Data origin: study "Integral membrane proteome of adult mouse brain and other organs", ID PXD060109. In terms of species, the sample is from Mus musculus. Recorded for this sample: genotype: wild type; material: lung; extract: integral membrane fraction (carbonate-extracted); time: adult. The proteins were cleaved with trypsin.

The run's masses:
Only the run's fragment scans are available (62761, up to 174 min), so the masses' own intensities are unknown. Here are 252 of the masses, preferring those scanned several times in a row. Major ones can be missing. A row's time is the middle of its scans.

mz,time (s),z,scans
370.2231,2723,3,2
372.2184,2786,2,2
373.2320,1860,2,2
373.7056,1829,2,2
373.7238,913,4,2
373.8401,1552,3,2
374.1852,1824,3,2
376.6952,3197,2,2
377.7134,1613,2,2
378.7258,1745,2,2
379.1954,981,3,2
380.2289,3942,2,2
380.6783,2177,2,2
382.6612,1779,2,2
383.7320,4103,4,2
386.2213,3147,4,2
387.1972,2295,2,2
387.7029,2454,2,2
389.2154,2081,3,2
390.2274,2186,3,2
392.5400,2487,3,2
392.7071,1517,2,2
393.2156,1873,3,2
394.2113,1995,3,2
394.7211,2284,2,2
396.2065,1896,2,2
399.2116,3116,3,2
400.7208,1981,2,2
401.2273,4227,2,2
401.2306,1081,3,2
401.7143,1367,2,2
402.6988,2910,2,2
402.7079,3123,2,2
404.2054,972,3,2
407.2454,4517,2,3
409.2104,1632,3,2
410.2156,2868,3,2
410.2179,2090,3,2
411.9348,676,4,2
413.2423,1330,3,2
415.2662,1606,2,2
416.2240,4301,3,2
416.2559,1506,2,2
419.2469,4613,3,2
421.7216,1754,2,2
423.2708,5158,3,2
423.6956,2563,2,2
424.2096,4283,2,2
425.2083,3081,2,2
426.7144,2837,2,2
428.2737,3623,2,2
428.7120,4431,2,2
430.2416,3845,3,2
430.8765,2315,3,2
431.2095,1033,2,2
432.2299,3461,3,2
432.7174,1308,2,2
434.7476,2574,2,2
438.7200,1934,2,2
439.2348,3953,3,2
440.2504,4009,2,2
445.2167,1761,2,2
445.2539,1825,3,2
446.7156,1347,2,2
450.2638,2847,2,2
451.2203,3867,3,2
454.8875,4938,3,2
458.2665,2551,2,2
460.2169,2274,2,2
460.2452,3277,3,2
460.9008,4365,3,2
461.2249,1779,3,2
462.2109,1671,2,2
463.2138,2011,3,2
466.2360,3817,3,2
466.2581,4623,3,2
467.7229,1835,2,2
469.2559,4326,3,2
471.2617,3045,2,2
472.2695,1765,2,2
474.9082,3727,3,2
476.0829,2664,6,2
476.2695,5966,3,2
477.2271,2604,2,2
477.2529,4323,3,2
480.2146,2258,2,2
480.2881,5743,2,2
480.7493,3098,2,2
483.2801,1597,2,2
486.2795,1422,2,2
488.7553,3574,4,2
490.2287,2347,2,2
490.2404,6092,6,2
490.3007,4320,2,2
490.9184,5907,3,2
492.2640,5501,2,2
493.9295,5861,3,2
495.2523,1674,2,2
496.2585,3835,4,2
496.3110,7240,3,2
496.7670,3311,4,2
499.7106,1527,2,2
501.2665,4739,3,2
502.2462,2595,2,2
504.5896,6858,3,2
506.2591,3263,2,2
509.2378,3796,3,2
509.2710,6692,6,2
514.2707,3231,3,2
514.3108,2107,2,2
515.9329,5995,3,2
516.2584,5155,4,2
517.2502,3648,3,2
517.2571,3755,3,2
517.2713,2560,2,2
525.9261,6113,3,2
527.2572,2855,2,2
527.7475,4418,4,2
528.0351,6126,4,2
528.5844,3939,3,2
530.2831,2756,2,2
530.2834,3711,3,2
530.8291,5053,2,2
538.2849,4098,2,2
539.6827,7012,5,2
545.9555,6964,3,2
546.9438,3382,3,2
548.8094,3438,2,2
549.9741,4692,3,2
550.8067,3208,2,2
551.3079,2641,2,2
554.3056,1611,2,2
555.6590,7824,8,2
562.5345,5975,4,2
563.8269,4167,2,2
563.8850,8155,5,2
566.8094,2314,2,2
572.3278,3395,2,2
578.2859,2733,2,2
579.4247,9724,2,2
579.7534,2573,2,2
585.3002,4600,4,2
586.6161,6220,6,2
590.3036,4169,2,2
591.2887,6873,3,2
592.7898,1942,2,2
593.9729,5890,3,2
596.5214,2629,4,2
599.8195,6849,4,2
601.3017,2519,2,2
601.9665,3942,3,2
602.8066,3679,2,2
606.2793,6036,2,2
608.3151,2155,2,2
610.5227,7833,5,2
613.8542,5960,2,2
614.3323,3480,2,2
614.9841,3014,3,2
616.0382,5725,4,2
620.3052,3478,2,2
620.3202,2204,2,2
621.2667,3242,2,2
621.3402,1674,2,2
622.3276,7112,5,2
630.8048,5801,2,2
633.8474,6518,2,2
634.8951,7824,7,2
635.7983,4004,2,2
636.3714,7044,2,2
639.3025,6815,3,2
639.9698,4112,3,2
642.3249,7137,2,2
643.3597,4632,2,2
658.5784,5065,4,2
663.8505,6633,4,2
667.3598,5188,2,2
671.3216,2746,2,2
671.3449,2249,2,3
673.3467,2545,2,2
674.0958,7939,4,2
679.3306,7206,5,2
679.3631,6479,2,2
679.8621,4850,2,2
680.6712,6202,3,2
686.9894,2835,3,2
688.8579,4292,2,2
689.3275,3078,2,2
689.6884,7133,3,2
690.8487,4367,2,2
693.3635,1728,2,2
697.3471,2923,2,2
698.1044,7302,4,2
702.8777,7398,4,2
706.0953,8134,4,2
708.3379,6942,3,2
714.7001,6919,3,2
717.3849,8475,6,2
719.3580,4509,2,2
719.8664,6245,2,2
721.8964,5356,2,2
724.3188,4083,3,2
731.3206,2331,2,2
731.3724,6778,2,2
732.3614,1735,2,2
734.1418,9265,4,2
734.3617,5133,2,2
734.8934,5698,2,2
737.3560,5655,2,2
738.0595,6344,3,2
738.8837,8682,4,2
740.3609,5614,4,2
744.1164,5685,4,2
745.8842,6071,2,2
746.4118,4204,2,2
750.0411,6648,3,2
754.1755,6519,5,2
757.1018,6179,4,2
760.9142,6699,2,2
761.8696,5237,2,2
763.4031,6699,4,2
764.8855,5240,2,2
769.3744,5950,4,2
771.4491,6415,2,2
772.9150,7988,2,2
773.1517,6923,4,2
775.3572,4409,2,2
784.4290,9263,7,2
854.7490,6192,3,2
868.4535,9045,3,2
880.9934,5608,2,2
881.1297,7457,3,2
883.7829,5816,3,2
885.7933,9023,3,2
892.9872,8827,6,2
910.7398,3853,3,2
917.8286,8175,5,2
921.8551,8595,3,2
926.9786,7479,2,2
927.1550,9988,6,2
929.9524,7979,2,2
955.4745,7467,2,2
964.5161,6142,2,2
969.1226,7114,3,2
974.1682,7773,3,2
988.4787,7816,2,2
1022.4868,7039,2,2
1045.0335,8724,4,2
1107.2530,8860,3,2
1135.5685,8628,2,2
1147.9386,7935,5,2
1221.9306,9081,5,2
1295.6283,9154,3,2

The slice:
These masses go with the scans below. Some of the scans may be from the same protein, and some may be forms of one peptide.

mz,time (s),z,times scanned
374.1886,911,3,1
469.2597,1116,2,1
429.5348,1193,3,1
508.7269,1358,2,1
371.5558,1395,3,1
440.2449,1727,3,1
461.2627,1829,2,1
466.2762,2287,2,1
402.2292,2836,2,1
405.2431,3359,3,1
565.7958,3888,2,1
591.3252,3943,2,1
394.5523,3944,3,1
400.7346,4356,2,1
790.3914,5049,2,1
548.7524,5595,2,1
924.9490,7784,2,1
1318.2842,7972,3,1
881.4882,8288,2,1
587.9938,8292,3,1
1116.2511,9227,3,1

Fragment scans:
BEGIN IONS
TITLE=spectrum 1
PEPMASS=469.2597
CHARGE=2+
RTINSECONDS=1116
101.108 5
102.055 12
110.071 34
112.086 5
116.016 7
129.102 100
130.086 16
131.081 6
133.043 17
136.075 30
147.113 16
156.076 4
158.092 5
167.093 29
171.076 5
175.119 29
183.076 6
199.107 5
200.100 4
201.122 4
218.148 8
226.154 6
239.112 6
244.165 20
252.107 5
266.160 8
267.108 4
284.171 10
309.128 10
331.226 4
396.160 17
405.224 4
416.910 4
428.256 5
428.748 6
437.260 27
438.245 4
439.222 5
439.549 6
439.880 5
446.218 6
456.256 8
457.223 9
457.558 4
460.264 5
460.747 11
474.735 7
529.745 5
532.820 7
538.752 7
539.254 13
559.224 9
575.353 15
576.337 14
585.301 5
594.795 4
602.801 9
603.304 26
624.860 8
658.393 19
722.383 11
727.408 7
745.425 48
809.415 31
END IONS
Matches:
1. KSM[Oxidation]STVIR, probability 90%
Fragment ions:
* 745.425 = y(7)-64
* 809.415 = y(7)
* 175.119 = y(1)
* 437.260 = precursor-64^2
* 658.393 = y(6)-64
* 575.353 = y(5)
* 460.747 = precursor-17^2
* 722.383 = y(6)
* 460.264 = precursor-18^2
* 112.086 = imm R-17
* 158.092 = y(1)-17
* 199.107 = b(2)-17
* 101.108 = a(1)

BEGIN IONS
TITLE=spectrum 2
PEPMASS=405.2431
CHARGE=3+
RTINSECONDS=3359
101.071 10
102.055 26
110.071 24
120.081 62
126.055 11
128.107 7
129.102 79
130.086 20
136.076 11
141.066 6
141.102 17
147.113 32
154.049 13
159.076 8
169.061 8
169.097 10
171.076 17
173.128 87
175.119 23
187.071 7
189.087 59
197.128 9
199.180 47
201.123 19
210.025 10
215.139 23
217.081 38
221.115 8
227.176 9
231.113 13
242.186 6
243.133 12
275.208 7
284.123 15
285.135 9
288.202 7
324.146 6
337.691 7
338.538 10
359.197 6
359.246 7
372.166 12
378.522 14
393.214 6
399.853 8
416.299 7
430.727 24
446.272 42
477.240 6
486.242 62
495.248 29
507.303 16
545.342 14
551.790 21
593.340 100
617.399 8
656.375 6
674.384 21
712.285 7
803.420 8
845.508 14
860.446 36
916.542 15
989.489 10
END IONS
Matches:
1. TVPADITQIKK, probability 99%
Fragment ions:
* 173.128 = a(2)
* 129.102 = y(1)-18
* 147.113 = y(1)
* 130.086 = y(1)-17
* 201.123 = b(2)
* 507.303 = y(9)^2
* 916.542 = y(8)
* 845.508 = y(7)
* 101.071 = imm Q
* 338.538 = y(9)^3
* 617.399 = y(5)
* 275.208 = y(2)
Probably co-isolated: LLEGEEERLK [z=3] - b(2) 227.176, y(3) 416.299, y(4) 545.342, y(5) 674.384, y(6) 803.420, y(7) 860.446, y(8) 989.489

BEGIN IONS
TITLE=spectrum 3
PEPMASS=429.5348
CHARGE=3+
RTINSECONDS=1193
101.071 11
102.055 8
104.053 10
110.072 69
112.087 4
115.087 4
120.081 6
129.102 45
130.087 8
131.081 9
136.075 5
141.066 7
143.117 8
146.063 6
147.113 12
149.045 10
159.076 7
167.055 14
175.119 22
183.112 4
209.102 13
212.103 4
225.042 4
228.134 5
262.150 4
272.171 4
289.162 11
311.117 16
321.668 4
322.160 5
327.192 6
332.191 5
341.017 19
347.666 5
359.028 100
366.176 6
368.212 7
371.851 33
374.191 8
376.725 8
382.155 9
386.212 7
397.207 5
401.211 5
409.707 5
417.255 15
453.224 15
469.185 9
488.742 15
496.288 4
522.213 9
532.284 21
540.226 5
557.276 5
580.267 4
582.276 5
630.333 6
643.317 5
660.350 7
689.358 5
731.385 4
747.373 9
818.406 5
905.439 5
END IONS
Matches:
1. [Acetyl]-MHASASQDKNR, probability 99%
Fragment ions:
* 110.072 = imm H
* 371.851 = y(10)^3
* 175.119 = y(1)
* 532.284 = y(4)
* 311.117 = b(2)
* 417.255 = y(3)
* 488.742 = y(9)^2
* 453.224 = y(8)^2
* 101.071 = imm Q
* 289.162 = y(2)
* 104.053 = imm M
* 469.185 = b(4)
* 382.155 = b(3)
* 747.373 = y(6)
* 522.213 = b(5)-18
* 374.191 = y(6)^2
* 660.350 = y(5)
* 146.063 = a(1)
* 905.439 = y(8)
* 409.707 = y(7)^2
* 557.276 = y(10)^2
* 643.317 = y(5)-17
* 818.406 = y(7)
* 540.226 = b(5)
* 322.160 = y(5)-17^2
* 112.087 = imm R-17
* 321.668 = y(5)-18^2

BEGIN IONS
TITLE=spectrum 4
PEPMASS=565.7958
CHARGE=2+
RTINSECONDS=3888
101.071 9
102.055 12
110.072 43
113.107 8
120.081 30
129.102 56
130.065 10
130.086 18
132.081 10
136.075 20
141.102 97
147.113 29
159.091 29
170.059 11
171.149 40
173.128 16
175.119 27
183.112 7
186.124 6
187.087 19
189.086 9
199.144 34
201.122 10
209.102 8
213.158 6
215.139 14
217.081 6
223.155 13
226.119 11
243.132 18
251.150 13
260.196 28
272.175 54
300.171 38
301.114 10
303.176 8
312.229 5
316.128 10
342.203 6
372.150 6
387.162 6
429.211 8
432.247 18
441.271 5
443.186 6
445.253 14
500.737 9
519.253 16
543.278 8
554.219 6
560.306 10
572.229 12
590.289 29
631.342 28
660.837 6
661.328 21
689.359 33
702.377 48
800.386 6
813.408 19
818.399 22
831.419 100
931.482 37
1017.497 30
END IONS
Matches:
1. IWEAAQGDIK, probability 99%
Fragment ions:
* 831.419 = y(8)
* 129.102 = y(1)-18
* 272.175 = a(2)
* 702.377 = y(7)
* 300.171 = b(2)
* 1017.497 = y(9)
* 159.091 = imm W
* 147.113 = y(1)
* 631.342 = y(6)
* 260.196 = y(2)
* 813.408 = y(8)-18
* 130.086 = y(1)-17
* 432.247 = y(4)
* 102.055 = imm E
* 560.306 = y(5)
* 301.114 = internal-QGD
* 101.071 = imm Q
* 500.737 = y(9)-17^2
* 429.211 = b(3)
* 543.278 = y(5)-17
* 372.150 = internal-AQGD

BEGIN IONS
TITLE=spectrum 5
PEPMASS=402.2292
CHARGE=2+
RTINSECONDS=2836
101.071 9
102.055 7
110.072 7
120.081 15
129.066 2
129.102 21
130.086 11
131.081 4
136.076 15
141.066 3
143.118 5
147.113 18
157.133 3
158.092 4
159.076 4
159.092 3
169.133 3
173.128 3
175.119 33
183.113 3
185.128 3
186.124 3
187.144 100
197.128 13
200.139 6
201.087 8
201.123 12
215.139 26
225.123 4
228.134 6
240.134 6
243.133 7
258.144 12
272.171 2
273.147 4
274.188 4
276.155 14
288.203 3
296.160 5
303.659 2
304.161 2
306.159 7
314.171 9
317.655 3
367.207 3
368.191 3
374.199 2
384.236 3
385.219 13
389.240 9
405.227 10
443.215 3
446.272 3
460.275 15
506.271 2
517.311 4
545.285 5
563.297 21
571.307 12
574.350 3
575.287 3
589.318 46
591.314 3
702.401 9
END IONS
Matches:
1. TLEALEK, probability 99%
Fragment ions:
* 187.144 = a(2)
* 589.318 = y(5)
* 215.139 = b(2)
* 129.102 = y(1)-18
* 147.113 = y(1)
* 460.275 = y(4)
* 276.155 = y(2)
* 197.128 = b(2)-18
* 571.307 = y(5)-18
* 258.144 = y(2)-18
* 130.086 = y(1)-17
* 389.240 = y(3)
* 314.171 = internal-LEA
* 702.401 = y(6)
* 201.087 = internal-EA
* 243.133 = internal-LE
* 102.055 = imm E
* 296.160 = internal-LEA-18
* 225.123 = internal-LE-18
* 185.128 = internal-AL
* 443.215 = internal-EALE
* 157.133 = internal-AL-28

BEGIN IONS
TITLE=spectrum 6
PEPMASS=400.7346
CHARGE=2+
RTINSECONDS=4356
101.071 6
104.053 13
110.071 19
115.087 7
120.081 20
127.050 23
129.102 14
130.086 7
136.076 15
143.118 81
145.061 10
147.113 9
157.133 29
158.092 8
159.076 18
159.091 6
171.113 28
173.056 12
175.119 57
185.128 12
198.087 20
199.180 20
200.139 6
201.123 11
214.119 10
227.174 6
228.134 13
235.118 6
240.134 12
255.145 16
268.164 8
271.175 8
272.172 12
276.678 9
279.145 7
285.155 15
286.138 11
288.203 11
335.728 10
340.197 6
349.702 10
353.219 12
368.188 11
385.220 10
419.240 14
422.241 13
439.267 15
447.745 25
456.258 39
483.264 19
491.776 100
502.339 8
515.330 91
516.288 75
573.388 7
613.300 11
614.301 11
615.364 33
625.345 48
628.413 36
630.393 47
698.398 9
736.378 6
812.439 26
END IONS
Matches:
1. GDLINLR, probability 30%
2. none of these, probability 70%
Fragment ions:
* 515.330 = y(4)
* 175.119 = y(1)
* 628.413 = y(5)
* 173.056 = b(2)
* 286.138 = b(3)
* 288.203 = y(2)
* 145.061 = a(2)
* 385.220 = y(3)-17
* 158.092 = y(1)-17
* 271.175 = y(2)-17

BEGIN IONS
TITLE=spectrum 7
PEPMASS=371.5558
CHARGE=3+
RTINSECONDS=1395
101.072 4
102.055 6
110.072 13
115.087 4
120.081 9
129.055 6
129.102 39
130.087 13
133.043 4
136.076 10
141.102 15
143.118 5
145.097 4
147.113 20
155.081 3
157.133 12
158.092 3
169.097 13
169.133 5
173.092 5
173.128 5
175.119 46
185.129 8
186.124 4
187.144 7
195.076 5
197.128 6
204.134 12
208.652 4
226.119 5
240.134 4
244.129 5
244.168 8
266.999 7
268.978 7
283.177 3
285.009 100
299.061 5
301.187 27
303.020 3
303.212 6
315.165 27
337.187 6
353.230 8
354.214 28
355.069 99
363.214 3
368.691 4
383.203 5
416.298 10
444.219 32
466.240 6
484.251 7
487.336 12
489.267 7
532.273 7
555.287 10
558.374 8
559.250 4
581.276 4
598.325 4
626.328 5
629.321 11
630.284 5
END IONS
Matches:
1. RPETAAALKR, probability 99%
Fragment ions:
* 175.119 = y(1)
* 487.336 = y(4)
* 416.298 = y(3)
* 555.287 = b(5)
* 558.374 = y(5)
* 244.168 = y(4)^2
* 484.251 = b(4)
* 303.212 = y(2)
* 102.055 = imm E
* 466.240 = b(4)-18
* 383.203 = b(3)
* 626.328 = b(6)
* 208.652 = y(3)^2
* 158.092 = y(1)-17

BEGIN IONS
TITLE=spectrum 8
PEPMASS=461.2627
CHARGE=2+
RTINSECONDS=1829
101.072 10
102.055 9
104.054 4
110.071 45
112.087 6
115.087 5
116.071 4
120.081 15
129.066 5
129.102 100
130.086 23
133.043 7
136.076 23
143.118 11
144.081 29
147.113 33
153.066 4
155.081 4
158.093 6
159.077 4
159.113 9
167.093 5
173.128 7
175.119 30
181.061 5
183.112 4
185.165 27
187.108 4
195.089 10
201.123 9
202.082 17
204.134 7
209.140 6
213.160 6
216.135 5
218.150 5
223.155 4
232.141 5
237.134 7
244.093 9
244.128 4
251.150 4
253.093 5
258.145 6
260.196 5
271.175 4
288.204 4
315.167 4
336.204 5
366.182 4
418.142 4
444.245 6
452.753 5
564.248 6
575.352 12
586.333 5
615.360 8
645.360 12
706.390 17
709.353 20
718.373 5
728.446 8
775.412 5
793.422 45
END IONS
Relative to scan 1, this peptide measures about 15.99 Da lighter. Recurring here: that scan's y(1) and y(5). Shifted by that mass: that scan's y(6) to 706.390, y(7) to 793.422.
Matches:
1. KSMSTVIR, probability 98%
Fragment ions:
* 793.422 = y(7)
* 175.119 = y(1)
* 706.390 = y(6)
* 575.352 = y(5)
* 112.087 = imm R-17
* 158.093 = y(1)-17
* 216.135 = b(2)
* 775.412 = y(7)-18
* 452.753 = precursor-17^2
* 288.204 = y(2)
* 104.054 = imm M
* 271.175 = y(2)-17

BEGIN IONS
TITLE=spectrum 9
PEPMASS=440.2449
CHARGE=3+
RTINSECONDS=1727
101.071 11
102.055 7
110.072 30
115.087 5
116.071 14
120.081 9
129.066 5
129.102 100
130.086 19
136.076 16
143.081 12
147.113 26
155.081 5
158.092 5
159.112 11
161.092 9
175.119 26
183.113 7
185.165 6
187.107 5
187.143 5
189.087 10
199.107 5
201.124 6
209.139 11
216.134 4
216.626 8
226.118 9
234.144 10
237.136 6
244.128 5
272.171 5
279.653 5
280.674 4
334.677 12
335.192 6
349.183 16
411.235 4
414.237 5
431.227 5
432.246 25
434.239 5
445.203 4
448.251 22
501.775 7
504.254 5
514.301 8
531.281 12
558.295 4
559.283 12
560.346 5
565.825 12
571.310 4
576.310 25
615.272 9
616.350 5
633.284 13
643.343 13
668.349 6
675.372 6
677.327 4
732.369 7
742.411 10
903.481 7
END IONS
Matches:
1. STKVDLDKPTSK, probability 99%
Fragment ions:
* 129.102 = y(1)-18
* 147.113 = y(1)
* 432.246 = y(4)
* 130.086 = y(1)-17
* 565.825 = y(10)^2
* 531.281 = b(5)
* 234.144 = y(2)
* 189.087 = b(2)
* 161.092 = a(2)
* 216.626 = y(4)^2
* 501.775 = y(9)^2
* 903.481 = y(8)
* 675.372 = y(6)
* 335.192 = y(3)
* 414.237 = y(4)-18
* 560.346 = y(5)
* 616.350 = y(11)^2
* 434.239 = precursor-18^3
* 216.134 = y(2)-18
* 411.235 = y(11)^3
* 280.674 = y(5)^2
Probably co-isolated: SGKGDSTLQVSSR [z=3] - y(1) 175.119, y(3) 349.183, b(5) 445.203, y(4) 448.251, y(5) 576.310, b(7) 633.284

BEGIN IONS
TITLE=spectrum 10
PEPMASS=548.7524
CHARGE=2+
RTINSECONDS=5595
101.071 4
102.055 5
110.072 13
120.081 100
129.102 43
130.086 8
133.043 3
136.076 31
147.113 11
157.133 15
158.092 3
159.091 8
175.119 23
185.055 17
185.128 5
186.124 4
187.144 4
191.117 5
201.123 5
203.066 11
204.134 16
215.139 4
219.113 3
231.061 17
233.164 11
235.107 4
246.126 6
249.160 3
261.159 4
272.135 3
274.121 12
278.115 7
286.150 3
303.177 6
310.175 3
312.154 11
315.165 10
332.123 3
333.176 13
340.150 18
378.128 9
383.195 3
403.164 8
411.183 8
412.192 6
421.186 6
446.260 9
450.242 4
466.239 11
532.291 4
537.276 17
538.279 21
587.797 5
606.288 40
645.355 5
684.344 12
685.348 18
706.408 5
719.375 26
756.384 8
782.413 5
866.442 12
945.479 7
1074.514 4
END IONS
Matches:
1. DDFLC[Carbamidomethyl]LEGK, probability 99%
Fragment ions:
* 120.081 = imm F
* 129.102 = y(1)-18
* 606.288 = y(5)
* 719.375 = y(6)
* 231.061 = b(2)
* 204.134 = y(2)
* 333.176 = y(3)
* 866.442 = y(7)
* 147.113 = y(1)
* 203.066 = a(2)
* 315.165 = y(3)-18
* 446.260 = y(4)
* 378.128 = b(3)
* 130.086 = y(1)-17
* 403.164 = internal-C[Carbamidomethyl]LE
* 421.186 = internal-FLC[Carbamidomethyl]
* 102.055 = imm E
* 186.124 = y(2)-18
* 133.043 = imm C(cam)

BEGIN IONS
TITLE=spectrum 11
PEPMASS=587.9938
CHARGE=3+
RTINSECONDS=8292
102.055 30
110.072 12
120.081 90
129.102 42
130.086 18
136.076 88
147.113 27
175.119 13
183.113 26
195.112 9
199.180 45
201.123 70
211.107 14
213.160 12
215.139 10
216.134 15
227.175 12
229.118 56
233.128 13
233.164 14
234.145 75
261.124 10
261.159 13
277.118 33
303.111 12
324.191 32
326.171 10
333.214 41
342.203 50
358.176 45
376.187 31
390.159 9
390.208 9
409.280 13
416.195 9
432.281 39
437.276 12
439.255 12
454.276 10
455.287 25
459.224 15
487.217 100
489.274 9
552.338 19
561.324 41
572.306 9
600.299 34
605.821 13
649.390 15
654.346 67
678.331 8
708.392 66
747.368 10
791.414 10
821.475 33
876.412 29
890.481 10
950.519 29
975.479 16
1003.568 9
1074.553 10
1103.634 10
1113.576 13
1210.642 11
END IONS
Matches:
1. EVLIPPYELFEVVSK, probability 99%
Fragment ions:
* 487.217 = internal-PPYE
* 120.081 = imm F
* 136.076 = imm Y
* 234.145 = y(2)
* 201.123 = a(2)
* 654.346 = y(11)^2
* 708.392 = y(6)
* 229.118 = b(2)
* 342.203 = b(3)
* 358.176 = internal-PPY
* 199.180 = internal-LI-28
* 129.102 = y(1)-18
* 561.324 = y(5)
* 333.214 = y(3)
* 432.281 = y(4)
* 600.299 = internal-PPYEL
* 277.118 = internal-FE
* 821.475 = y(7)
* 324.191 = b(3)-18
* 376.187 = internal-FEV
* 102.055 = a(1)
* 950.519 = y(8)
* 147.113 = y(1)
* 455.287 = b(4)
* 552.338 = b(5)
* 130.086 = y(1)-17
* 649.390 = b(6)
* 216.134 = y(2)-18
* 233.164 = internal-LF-28
* 211.107 = b(2)-18
* 1113.576 = y(9)
* 233.128 = internal-PY-28
* 605.821 = y(10)^2
* 261.159 = internal-LF
* 437.276 = b(4)-18
* 227.175 = internal-LI
* 213.160 = internal-VL
* 1210.642 = y(10)
* 261.124 = internal-PY
* 747.368 = internal-PPYELF
* 195.112 = internal-PP
* 489.274 = internal-LFEV

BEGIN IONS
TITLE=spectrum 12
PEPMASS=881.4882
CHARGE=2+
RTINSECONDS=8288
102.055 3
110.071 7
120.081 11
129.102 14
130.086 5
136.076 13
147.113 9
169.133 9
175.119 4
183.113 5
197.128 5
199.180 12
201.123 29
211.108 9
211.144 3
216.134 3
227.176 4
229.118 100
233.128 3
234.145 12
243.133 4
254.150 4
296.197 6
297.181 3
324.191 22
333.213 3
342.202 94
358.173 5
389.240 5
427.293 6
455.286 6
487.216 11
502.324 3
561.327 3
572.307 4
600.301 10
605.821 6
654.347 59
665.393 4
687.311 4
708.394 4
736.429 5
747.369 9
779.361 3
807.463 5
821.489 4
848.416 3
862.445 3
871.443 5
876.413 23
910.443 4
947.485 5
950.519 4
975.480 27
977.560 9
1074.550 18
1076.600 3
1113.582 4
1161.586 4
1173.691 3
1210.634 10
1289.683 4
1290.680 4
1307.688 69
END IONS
The same neutral mass as scan 11, in a different charge state and at about the same time. The peaks in common include that scan's y(3), y(5), y(6), y(8), y(9), y(10), y(10)^2 and y(11)^2.
Matches:
1. EVLIPPYELFEVVSK, probability 99%
Fragment ions:
* 229.118 = b(2)
* 342.202 = b(3)
* 1307.688 = y(11)
* 654.347 = y(11)^2
* 201.123 = a(2)
* 324.191 = b(3)-18
* 129.102 = y(1)-18
* 136.076 = imm Y
* 234.145 = y(2)
* 199.180 = internal-LI-28
* 487.216 = internal-PPYE
* 120.081 = imm F
* 1210.634 = y(10)
* 600.301 = internal-PPYEL
* 147.113 = y(1)
* 211.108 = b(2)-18
* 747.369 = internal-PPYELF
* 605.821 = y(10)^2
* 455.286 = b(4)
* 427.293 = a(4)
* 358.173 = internal-PPY
* 130.086 = y(1)-17
* 1290.680 = y(11)-18 13C
* 708.394 = y(6)
* 1289.683 = y(11)-18
* 243.133 = internal-EL
* 1113.582 = y(9)
* 950.519 = y(8)
* 227.176 = internal-LI
* 561.327 = y(5)
* 211.144 = internal-IP
* 779.361 = internal-PYELFE
* 333.213 = y(3)
* 102.055 = a(1)
* 216.134 = y(2)-18

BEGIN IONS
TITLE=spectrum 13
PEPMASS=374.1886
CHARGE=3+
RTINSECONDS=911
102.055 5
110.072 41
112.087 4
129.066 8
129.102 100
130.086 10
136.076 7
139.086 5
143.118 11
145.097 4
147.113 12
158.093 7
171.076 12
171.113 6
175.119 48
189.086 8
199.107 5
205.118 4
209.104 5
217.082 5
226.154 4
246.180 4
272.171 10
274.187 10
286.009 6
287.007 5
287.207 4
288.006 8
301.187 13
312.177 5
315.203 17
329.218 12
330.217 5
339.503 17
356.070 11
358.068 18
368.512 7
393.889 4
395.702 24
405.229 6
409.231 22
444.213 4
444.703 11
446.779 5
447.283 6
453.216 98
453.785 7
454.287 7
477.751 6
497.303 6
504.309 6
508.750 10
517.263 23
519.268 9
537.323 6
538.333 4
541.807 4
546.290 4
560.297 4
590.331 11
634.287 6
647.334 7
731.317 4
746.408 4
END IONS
Matches:
1. SKDRDNMVR, probability 99%
Fragment ions:
* 453.216 = y(7)^2
* 175.119 = y(1)
* 395.702 = y(6)^2
* 517.263 = y(8)^2
* 444.703 = y(7)-17^2
* 508.750 = y(8)-17^2
* 274.187 = y(2)
* 519.268 = y(4)
* 368.512 = precursor-17^3
* 158.093 = y(1)-17
* 405.229 = y(3)
* 199.107 = b(2)-17
* 112.087 = imm R-17
* 444.213 = y(7)-18^2
Probably co-isolated: TDPPKAHVTHHPR [z=4] - b(2) 217.082, y(2) 272.171, y(3) 409.231, y(4) 546.290, y(5) 647.334, y(6) 746.408

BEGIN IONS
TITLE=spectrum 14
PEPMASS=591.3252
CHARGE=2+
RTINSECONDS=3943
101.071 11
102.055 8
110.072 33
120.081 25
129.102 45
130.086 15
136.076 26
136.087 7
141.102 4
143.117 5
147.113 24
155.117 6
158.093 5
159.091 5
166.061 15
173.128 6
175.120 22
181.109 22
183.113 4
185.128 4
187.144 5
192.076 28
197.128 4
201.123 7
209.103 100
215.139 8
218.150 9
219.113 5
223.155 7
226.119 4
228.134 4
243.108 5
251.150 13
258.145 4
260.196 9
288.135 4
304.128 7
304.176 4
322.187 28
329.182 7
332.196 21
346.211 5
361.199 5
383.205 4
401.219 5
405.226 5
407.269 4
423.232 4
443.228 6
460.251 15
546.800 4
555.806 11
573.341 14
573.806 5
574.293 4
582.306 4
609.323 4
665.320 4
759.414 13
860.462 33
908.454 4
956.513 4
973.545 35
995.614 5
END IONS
Matches:
1. AHLTWLNQAK, probability 99%
Fragment ions:
* 209.103 = b(2)
* 129.102 = y(1)-18
* 973.545 = y(8)
* 860.462 = y(7)
* 110.072 = imm H
* 322.187 = b(3)
* 147.113 = y(1)
* 181.109 = a(2)
* 460.251 = y(4)
* 130.086 = y(1)-17
* 573.341 = y(5)
* 759.414 = y(6)
* 251.150 = internal-HL
* 101.071 = imm Q
* 555.806 = y(9)^2
* 218.150 = y(2)
* 215.139 = internal-LT
* 201.123 = y(2)-17
* 223.155 = internal-HL-28
* 329.182 = y(3)-17
* 443.228 = y(4)-17
* 401.219 = internal-LTW
* 346.211 = y(3)
* 405.226 = b(4)-18
* 159.091 = imm W
* 187.144 = internal-LT-28
* 243.108 = internal-NQ
* 288.135 = internal-TW
* 228.134 = internal-LN
* 383.205 = internal-LTW-18
* 304.176 = b(3)-18
* 197.128 = internal-LT-18
* 423.232 = b(4)
* 956.513 = y(8)-17
* 546.800 = y(9)-18^2

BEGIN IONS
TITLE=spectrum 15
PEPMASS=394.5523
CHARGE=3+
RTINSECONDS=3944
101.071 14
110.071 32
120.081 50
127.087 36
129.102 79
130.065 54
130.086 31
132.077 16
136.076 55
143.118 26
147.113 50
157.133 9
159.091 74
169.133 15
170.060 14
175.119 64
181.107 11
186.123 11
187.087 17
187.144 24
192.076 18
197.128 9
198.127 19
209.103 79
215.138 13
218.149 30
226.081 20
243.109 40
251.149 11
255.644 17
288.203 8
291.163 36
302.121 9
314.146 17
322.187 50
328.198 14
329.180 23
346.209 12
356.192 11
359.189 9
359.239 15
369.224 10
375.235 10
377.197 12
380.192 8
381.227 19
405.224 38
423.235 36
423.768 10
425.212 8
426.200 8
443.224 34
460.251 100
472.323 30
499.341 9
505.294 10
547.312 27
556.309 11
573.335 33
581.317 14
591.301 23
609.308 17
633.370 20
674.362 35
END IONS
Same neutral mass as scan 14, in a different charge state and at about the same time. Shared peaks include scan 14's b(2), b(3), b(4), y(1), y(2), y(3), y(4) and y(5).
Matches:
1. AHLTWLNQAK, probability 99%
Fragment ions:
* 460.251 = y(4)
* 129.102 = y(1)-18
* 209.103 = b(2)
* 159.091 = imm W
* 322.187 = b(3)
* 147.113 = y(1)
* 243.109 = internal-NQ
* 405.224 = b(4)-18
* 423.235 = b(4)
* 443.224 = y(4)-17
* 573.335 = y(5)
* 110.071 = imm H
* 130.086 = y(1)-17
* 218.149 = y(2)
* 187.144 = internal-LT-28
* 591.301 = b(5)-18
* 329.180 = y(3)-17
* 609.308 = b(5)
* 314.146 = internal-NQA
* 328.198 = y(3)-18
* 581.317 = a(5)
* 101.071 = imm Q
* 215.138 = internal-LT
* 346.209 = y(3)
* 356.192 = internal-LNQ
* 181.107 = a(2)
* 251.149 = internal-HL
* 556.309 = y(5)-17
* 197.128 = internal-LT-18

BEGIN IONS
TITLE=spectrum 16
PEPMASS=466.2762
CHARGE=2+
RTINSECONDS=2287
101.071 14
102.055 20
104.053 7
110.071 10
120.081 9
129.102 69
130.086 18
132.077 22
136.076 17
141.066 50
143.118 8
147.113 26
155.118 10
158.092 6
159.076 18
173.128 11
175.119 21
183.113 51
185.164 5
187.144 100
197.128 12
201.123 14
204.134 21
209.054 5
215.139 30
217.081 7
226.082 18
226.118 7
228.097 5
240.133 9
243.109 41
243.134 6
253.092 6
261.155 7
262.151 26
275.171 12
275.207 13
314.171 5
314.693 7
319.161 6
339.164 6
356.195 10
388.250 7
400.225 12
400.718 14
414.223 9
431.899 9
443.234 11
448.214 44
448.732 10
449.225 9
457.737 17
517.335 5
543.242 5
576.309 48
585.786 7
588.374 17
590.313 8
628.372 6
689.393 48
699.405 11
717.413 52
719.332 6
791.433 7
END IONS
Compared with scan 5, this peptide measures about 128.09 Da heavier. The peaks in common include scan 5's b(2) and y(1). Shifted by that mass: that scan's y(3) to 517.335 (y(4) here), y(4) to 588.374 (y(5) here), y(5) to 717.413 (y(6) here).
Matches:
1. TLEALEKK, probability 90%
2. TLEASLGLK, probability 5%
The evidence is split between these peptides.
Fragment ions, assuming the first:
* 187.144 = a(2)
* 129.102 = y(1)-18
* 717.413 = y(6)
* 215.139 = b(2)
* 147.113 = y(1)
* 102.055 = imm E
* 130.086 = y(1)-17
* 588.374 = y(5)
* 275.207 = y(2)
* 197.128 = b(2)-18
* 699.405 = y(6)-18
* 314.171 = internal-LEA
* 517.335 = y(4)

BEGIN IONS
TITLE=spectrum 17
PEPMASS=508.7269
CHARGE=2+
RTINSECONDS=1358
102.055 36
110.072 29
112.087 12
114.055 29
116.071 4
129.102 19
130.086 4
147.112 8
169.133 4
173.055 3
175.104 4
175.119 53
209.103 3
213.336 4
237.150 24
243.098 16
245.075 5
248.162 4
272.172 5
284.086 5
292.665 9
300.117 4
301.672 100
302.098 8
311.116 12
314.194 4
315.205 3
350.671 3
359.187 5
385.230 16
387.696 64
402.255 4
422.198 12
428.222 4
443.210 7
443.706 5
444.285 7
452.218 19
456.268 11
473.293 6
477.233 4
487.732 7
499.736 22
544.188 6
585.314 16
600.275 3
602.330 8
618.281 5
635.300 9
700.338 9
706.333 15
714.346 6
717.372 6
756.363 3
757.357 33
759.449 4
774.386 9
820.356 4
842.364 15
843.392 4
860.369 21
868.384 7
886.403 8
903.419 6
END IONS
Compared with scan 3, this peptide measures about 270.14 Da lighter. Shared peaks include scan 3's b(2). Moved by the same mass, divided by the ion's charge: that scan's y(3) to 147.112 (y(1) here), y(6) to 477.233 (y(4) here), y(8) to 635.300 (y(6) here), y(10)^2 to 422.198 (y(8)^2 here).
Matches:
1. [Acetyl]-MHASASQDK, probability 90%
Fragment ions:
* 110.072 = imm H
* 129.102 = y(1)-18
* 706.333 = y(7)
* 422.198 = y(8)^2
* 311.116 = b(2)
* 635.300 = y(6)
* 147.112 = y(1)
* 843.392 = y(8)
* 130.086 = y(1)-17
* 477.233 = y(4)

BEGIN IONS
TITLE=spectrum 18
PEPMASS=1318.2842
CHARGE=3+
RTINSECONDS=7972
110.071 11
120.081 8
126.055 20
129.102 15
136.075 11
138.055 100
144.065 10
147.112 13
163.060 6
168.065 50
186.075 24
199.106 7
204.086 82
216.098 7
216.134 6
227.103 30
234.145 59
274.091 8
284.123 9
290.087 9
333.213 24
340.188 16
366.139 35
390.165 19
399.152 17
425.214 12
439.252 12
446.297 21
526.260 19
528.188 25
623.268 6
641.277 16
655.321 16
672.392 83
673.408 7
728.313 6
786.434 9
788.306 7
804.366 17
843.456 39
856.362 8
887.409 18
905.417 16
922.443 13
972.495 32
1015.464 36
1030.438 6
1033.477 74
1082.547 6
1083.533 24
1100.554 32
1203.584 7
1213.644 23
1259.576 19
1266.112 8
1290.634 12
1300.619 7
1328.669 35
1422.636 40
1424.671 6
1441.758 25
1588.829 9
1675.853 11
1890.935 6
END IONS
Matches:
1. SSIHTFMTQPEYPADDELSQSFLDIQEGNPELVSK, probability 99%
Fragment ions:
* 672.392 = y(6)
* 1033.477 = b(9)
* 234.145 = y(2)
* 1422.636 = b(12)
* 843.456 = y(8)
* 1015.464 = b(9)-18
* 1328.669 = y(12)
* 1100.554 = y(10)
* 972.495 = y(9)
* 227.103 = internal-PE
* 1441.758 = y(13)
* 333.213 = y(3)
* 1083.533 = y(10)-17
* 1213.644 = y(11)
* 446.297 = y(4)
* 526.260 = b(5)
* 390.165 = internal-PEY
* 1259.576 = b(11)
* 887.409 = b(8)-18
* 804.366 = b(7)
* 399.152 = internal-PADD
* 905.417 = b(8)
* 641.277 = internal-PADDEL
* 340.188 = internal-PEL
* 655.321 = b(6)-18
* 129.102 = y(1)-18
* 147.112 = y(1)
* 439.252 = internal-PELV
* 425.214 = b(4)
* 110.071 = imm H
* 1675.853 = y(15)
* 136.075 = imm Y
* 284.123 = internal-PAD
* 786.434 = y(7)
* 1588.829 = y(14)
* 1266.112 = y(23)^2
* 120.081 = imm F
* 216.098 = internal-SQ
* 199.106 = internal-PE-28
* 1890.935 = y(17)
* 1082.547 = y(10)-18
* 216.134 = y(2)-18

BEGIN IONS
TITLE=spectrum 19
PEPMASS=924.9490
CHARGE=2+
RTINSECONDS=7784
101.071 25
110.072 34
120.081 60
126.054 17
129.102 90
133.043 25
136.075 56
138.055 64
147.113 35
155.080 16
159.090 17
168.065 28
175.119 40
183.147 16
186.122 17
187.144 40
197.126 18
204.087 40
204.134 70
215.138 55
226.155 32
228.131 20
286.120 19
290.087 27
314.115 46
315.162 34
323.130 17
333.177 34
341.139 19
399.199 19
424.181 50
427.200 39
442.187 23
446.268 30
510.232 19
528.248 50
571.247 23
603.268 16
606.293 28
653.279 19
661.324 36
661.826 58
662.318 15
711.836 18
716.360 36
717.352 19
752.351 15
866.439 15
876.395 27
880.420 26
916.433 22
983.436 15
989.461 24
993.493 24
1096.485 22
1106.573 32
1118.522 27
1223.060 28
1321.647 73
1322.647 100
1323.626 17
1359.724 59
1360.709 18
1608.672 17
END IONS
Relative to scan 10, this peptide measures about 752.39 Da heavier. The peaks in common include that scan's y(1), y(2), y(3), y(4), y(5) and y(7). Moved by the same mass: that scan's b(2) to 983.436 (b(9) here).
Matches:
1. C[Pyro-carbamidomethyl]GILTPKDDFLC[Carbamidomethyl]LEGK, probability 70%
2. none of these, probability 30%
Fragment ions:
* 1322.647 = y(11) 13C
* 129.102 = y(1)-18
* 1321.647 = y(11)
* 204.134 = y(2)
* 120.081 = imm F
* 661.826 = y(11)^2 13C
* 528.248 = b(5)
* 314.115 = b(3)
* 427.200 = b(4)
* 716.360 = internal-PKDDFL
* 661.324 = y(11)^2
* 147.113 = y(1)
* 333.177 = y(3)
* 315.162 = y(3)-18
* 446.268 = y(4)
* 606.293 = y(5)
* 133.043 = imm C(cam)
* 1096.485 = y(9)
* 916.433 = precursor-17^2
* 286.120 = a(3)
* 510.232 = b(5)-18
* 711.836 = y(12)^2
* 186.122 = y(2)-18
* 866.439 = y(7)
* 983.436 = b(9)

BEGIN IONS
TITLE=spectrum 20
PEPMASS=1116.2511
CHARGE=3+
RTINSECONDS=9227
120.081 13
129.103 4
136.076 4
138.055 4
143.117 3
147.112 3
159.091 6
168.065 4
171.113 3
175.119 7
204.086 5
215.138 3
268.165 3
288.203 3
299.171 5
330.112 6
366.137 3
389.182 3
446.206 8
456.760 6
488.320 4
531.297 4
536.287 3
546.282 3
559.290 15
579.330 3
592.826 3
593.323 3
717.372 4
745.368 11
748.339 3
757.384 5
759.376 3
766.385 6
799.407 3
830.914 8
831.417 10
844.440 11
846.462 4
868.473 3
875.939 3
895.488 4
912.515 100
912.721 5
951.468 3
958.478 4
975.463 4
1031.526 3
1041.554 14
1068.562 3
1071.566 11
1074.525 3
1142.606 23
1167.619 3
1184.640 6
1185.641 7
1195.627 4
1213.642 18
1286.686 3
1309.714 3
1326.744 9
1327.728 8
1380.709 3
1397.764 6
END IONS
Matches:
1. AVQM[Oxidation]LWVNLIMDTFASLALATEPPTESLLR, probability 99%
Fragment ions:
* 912.515 = y(8)
* 1142.606 = y(10)
* 1213.642 = y(11)
* 559.290 = b(5)
* 1041.554 = y(9)
* 120.081 = imm F
* 844.440 = b(7)
* 745.368 = b(6)
* 1071.566 = b(9)
* 446.206 = b(4)
* 1185.641 = b(10) 13C
* 175.119 = y(1)
* 456.760 = y(8)^2
* 1184.640 = b(10)
* 1397.764 = y(13)
* 159.091 = imm W
* 299.171 = b(3)
* 1195.627 = y(11)-18
* 895.488 = y(8)-17
* 488.320 = y(4)
* 717.372 = a(6)
* 531.297 = a(5)
* 958.478 = b(8)
* 1309.714 = y(12)-17
* 143.117 = a(2)
* 389.182 = internal-QM[Oxidation]L
* 288.203 = y(2)
* 171.113 = b(2)
* 1167.619 = b(10)-17

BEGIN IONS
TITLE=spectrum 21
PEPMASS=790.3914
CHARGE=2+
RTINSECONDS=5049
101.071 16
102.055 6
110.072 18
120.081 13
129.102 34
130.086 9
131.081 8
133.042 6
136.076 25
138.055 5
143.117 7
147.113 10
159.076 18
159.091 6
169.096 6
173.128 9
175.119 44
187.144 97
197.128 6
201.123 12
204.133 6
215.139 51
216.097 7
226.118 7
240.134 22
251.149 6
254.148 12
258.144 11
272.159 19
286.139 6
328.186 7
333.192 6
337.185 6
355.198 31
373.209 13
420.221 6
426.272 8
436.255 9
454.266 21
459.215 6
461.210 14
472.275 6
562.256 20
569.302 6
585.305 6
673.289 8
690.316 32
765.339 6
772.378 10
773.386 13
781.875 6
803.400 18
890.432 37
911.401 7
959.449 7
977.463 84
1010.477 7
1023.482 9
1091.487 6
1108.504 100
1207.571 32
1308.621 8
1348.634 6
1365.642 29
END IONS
Matches:
1. TLGTVMSSIQTGNDR, probability 99%
Fragment ions:
* 1108.504 = y(10)
* 187.144 = a(2)
* 977.463 = y(9)
* 215.139 = b(2)
* 175.119 = y(1)
* 890.432 = y(8)
* 690.316 = y(6)
* 1207.571 = y(11)
* 355.198 = b(4)-18
* 1365.642 = y(13)
* 240.134 = internal-GTV-18
* 454.266 = b(5)-18
* 562.256 = y(5)
* 272.159 = b(3)
* 159.076 = internal-GT
* 803.400 = y(7)
* 101.071 = imm Q
* 461.210 = y(4)
* 373.209 = b(4)
* 254.148 = b(3)-18
* 201.123 = internal-TV
* 258.144 = internal-GTV
* 173.128 = internal-TV-28
* 131.081 = internal-GT-28
* 1308.621 = y(12)
* 673.289 = y(6)-17
* 959.449 = y(9)-18
* 197.128 = b(2)-18
* 781.875 = precursor-17^2
* 585.305 = b(6)-18
* 1091.487 = y(10)-17
* 472.275 = b(5)

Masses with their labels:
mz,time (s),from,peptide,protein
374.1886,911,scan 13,SKDRDNMVR,Atp2b4
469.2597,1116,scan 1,KSM[Oxidation]STVIR,Atp2b4
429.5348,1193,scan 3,[Acetyl]-MHASASQDKNR,Mcemp1
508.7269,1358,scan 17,[Acetyl]-MHASASQDK,Mcemp1
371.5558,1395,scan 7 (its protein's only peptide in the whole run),RPETAAALKR,Mrps6 (rests on one peptide)
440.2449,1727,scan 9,STKVDLDKPTSK,Tgoln1 (or a close relative)
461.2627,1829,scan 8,KSMSTVIR,Atp2b4
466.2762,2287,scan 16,TLEALEKK,Mcemp1
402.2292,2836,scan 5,TLEALEK,Mcemp1
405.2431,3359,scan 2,TVPADITQIKK,Mcemp1
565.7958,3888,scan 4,IWEAAQGDIK,Mcemp1
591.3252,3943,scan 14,AHLTWLNQAK,Art4
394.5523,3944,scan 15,AHLTWLNQAK,Art4
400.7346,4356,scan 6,GDLINLR (only a guess),"Art4, if the peptide is right"
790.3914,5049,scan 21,TLGTVMSSIQTGNDR,Mcemp1
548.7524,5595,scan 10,DDFLC[Carbamidomethyl]LEGK,Atp2b4
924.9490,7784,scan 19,C[Pyro-carbamidomethyl]GILTPKDDFLC[Carbamidomethyl]LEGK (uncertain),"Atp2b4, if the peptide is right"
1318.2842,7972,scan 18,SSIHTFMTQPEYPADDELSQSFLDIQEGNPELVSK,Atp2b4
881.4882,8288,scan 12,EVLIPPYELFEVVSK,Art4
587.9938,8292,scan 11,EVLIPPYELFEVVSK,Art4
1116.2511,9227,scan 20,AVQM[Oxidation]LWVNLIMDTFASLALATEPPTESLLR,Atp2b4

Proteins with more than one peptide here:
- Scans 1, 8, 10, 13, 18 and 20: 5 peptides of Plasma membrane calcium-transporting ATPase 4 (Atp2b4, Q6Q477). These scans cover residues 574-581, 617-625, 718-726, 873-902 and 1125-1159 of its 1205 residues. Scan 19 may belong here too.
- Scans 2, 3, 4, 5, 16, 17 and 21: 7 peptides of Mast cell-expressed membrane protein 1 (Mcemp1, Q9D8U6). These scans cover residues 1-11, 127-136, 141-155 and 158-176 of its 183 residues.
- Scans 11, 12, 14 and 15: 2 peptides of Ecto-ADP-ribosyltransferase 4 (Art4, Q9CRA0). These scans cover residues 79-88 and 223-237 of its 300 residues. Scan 6 may belong here too.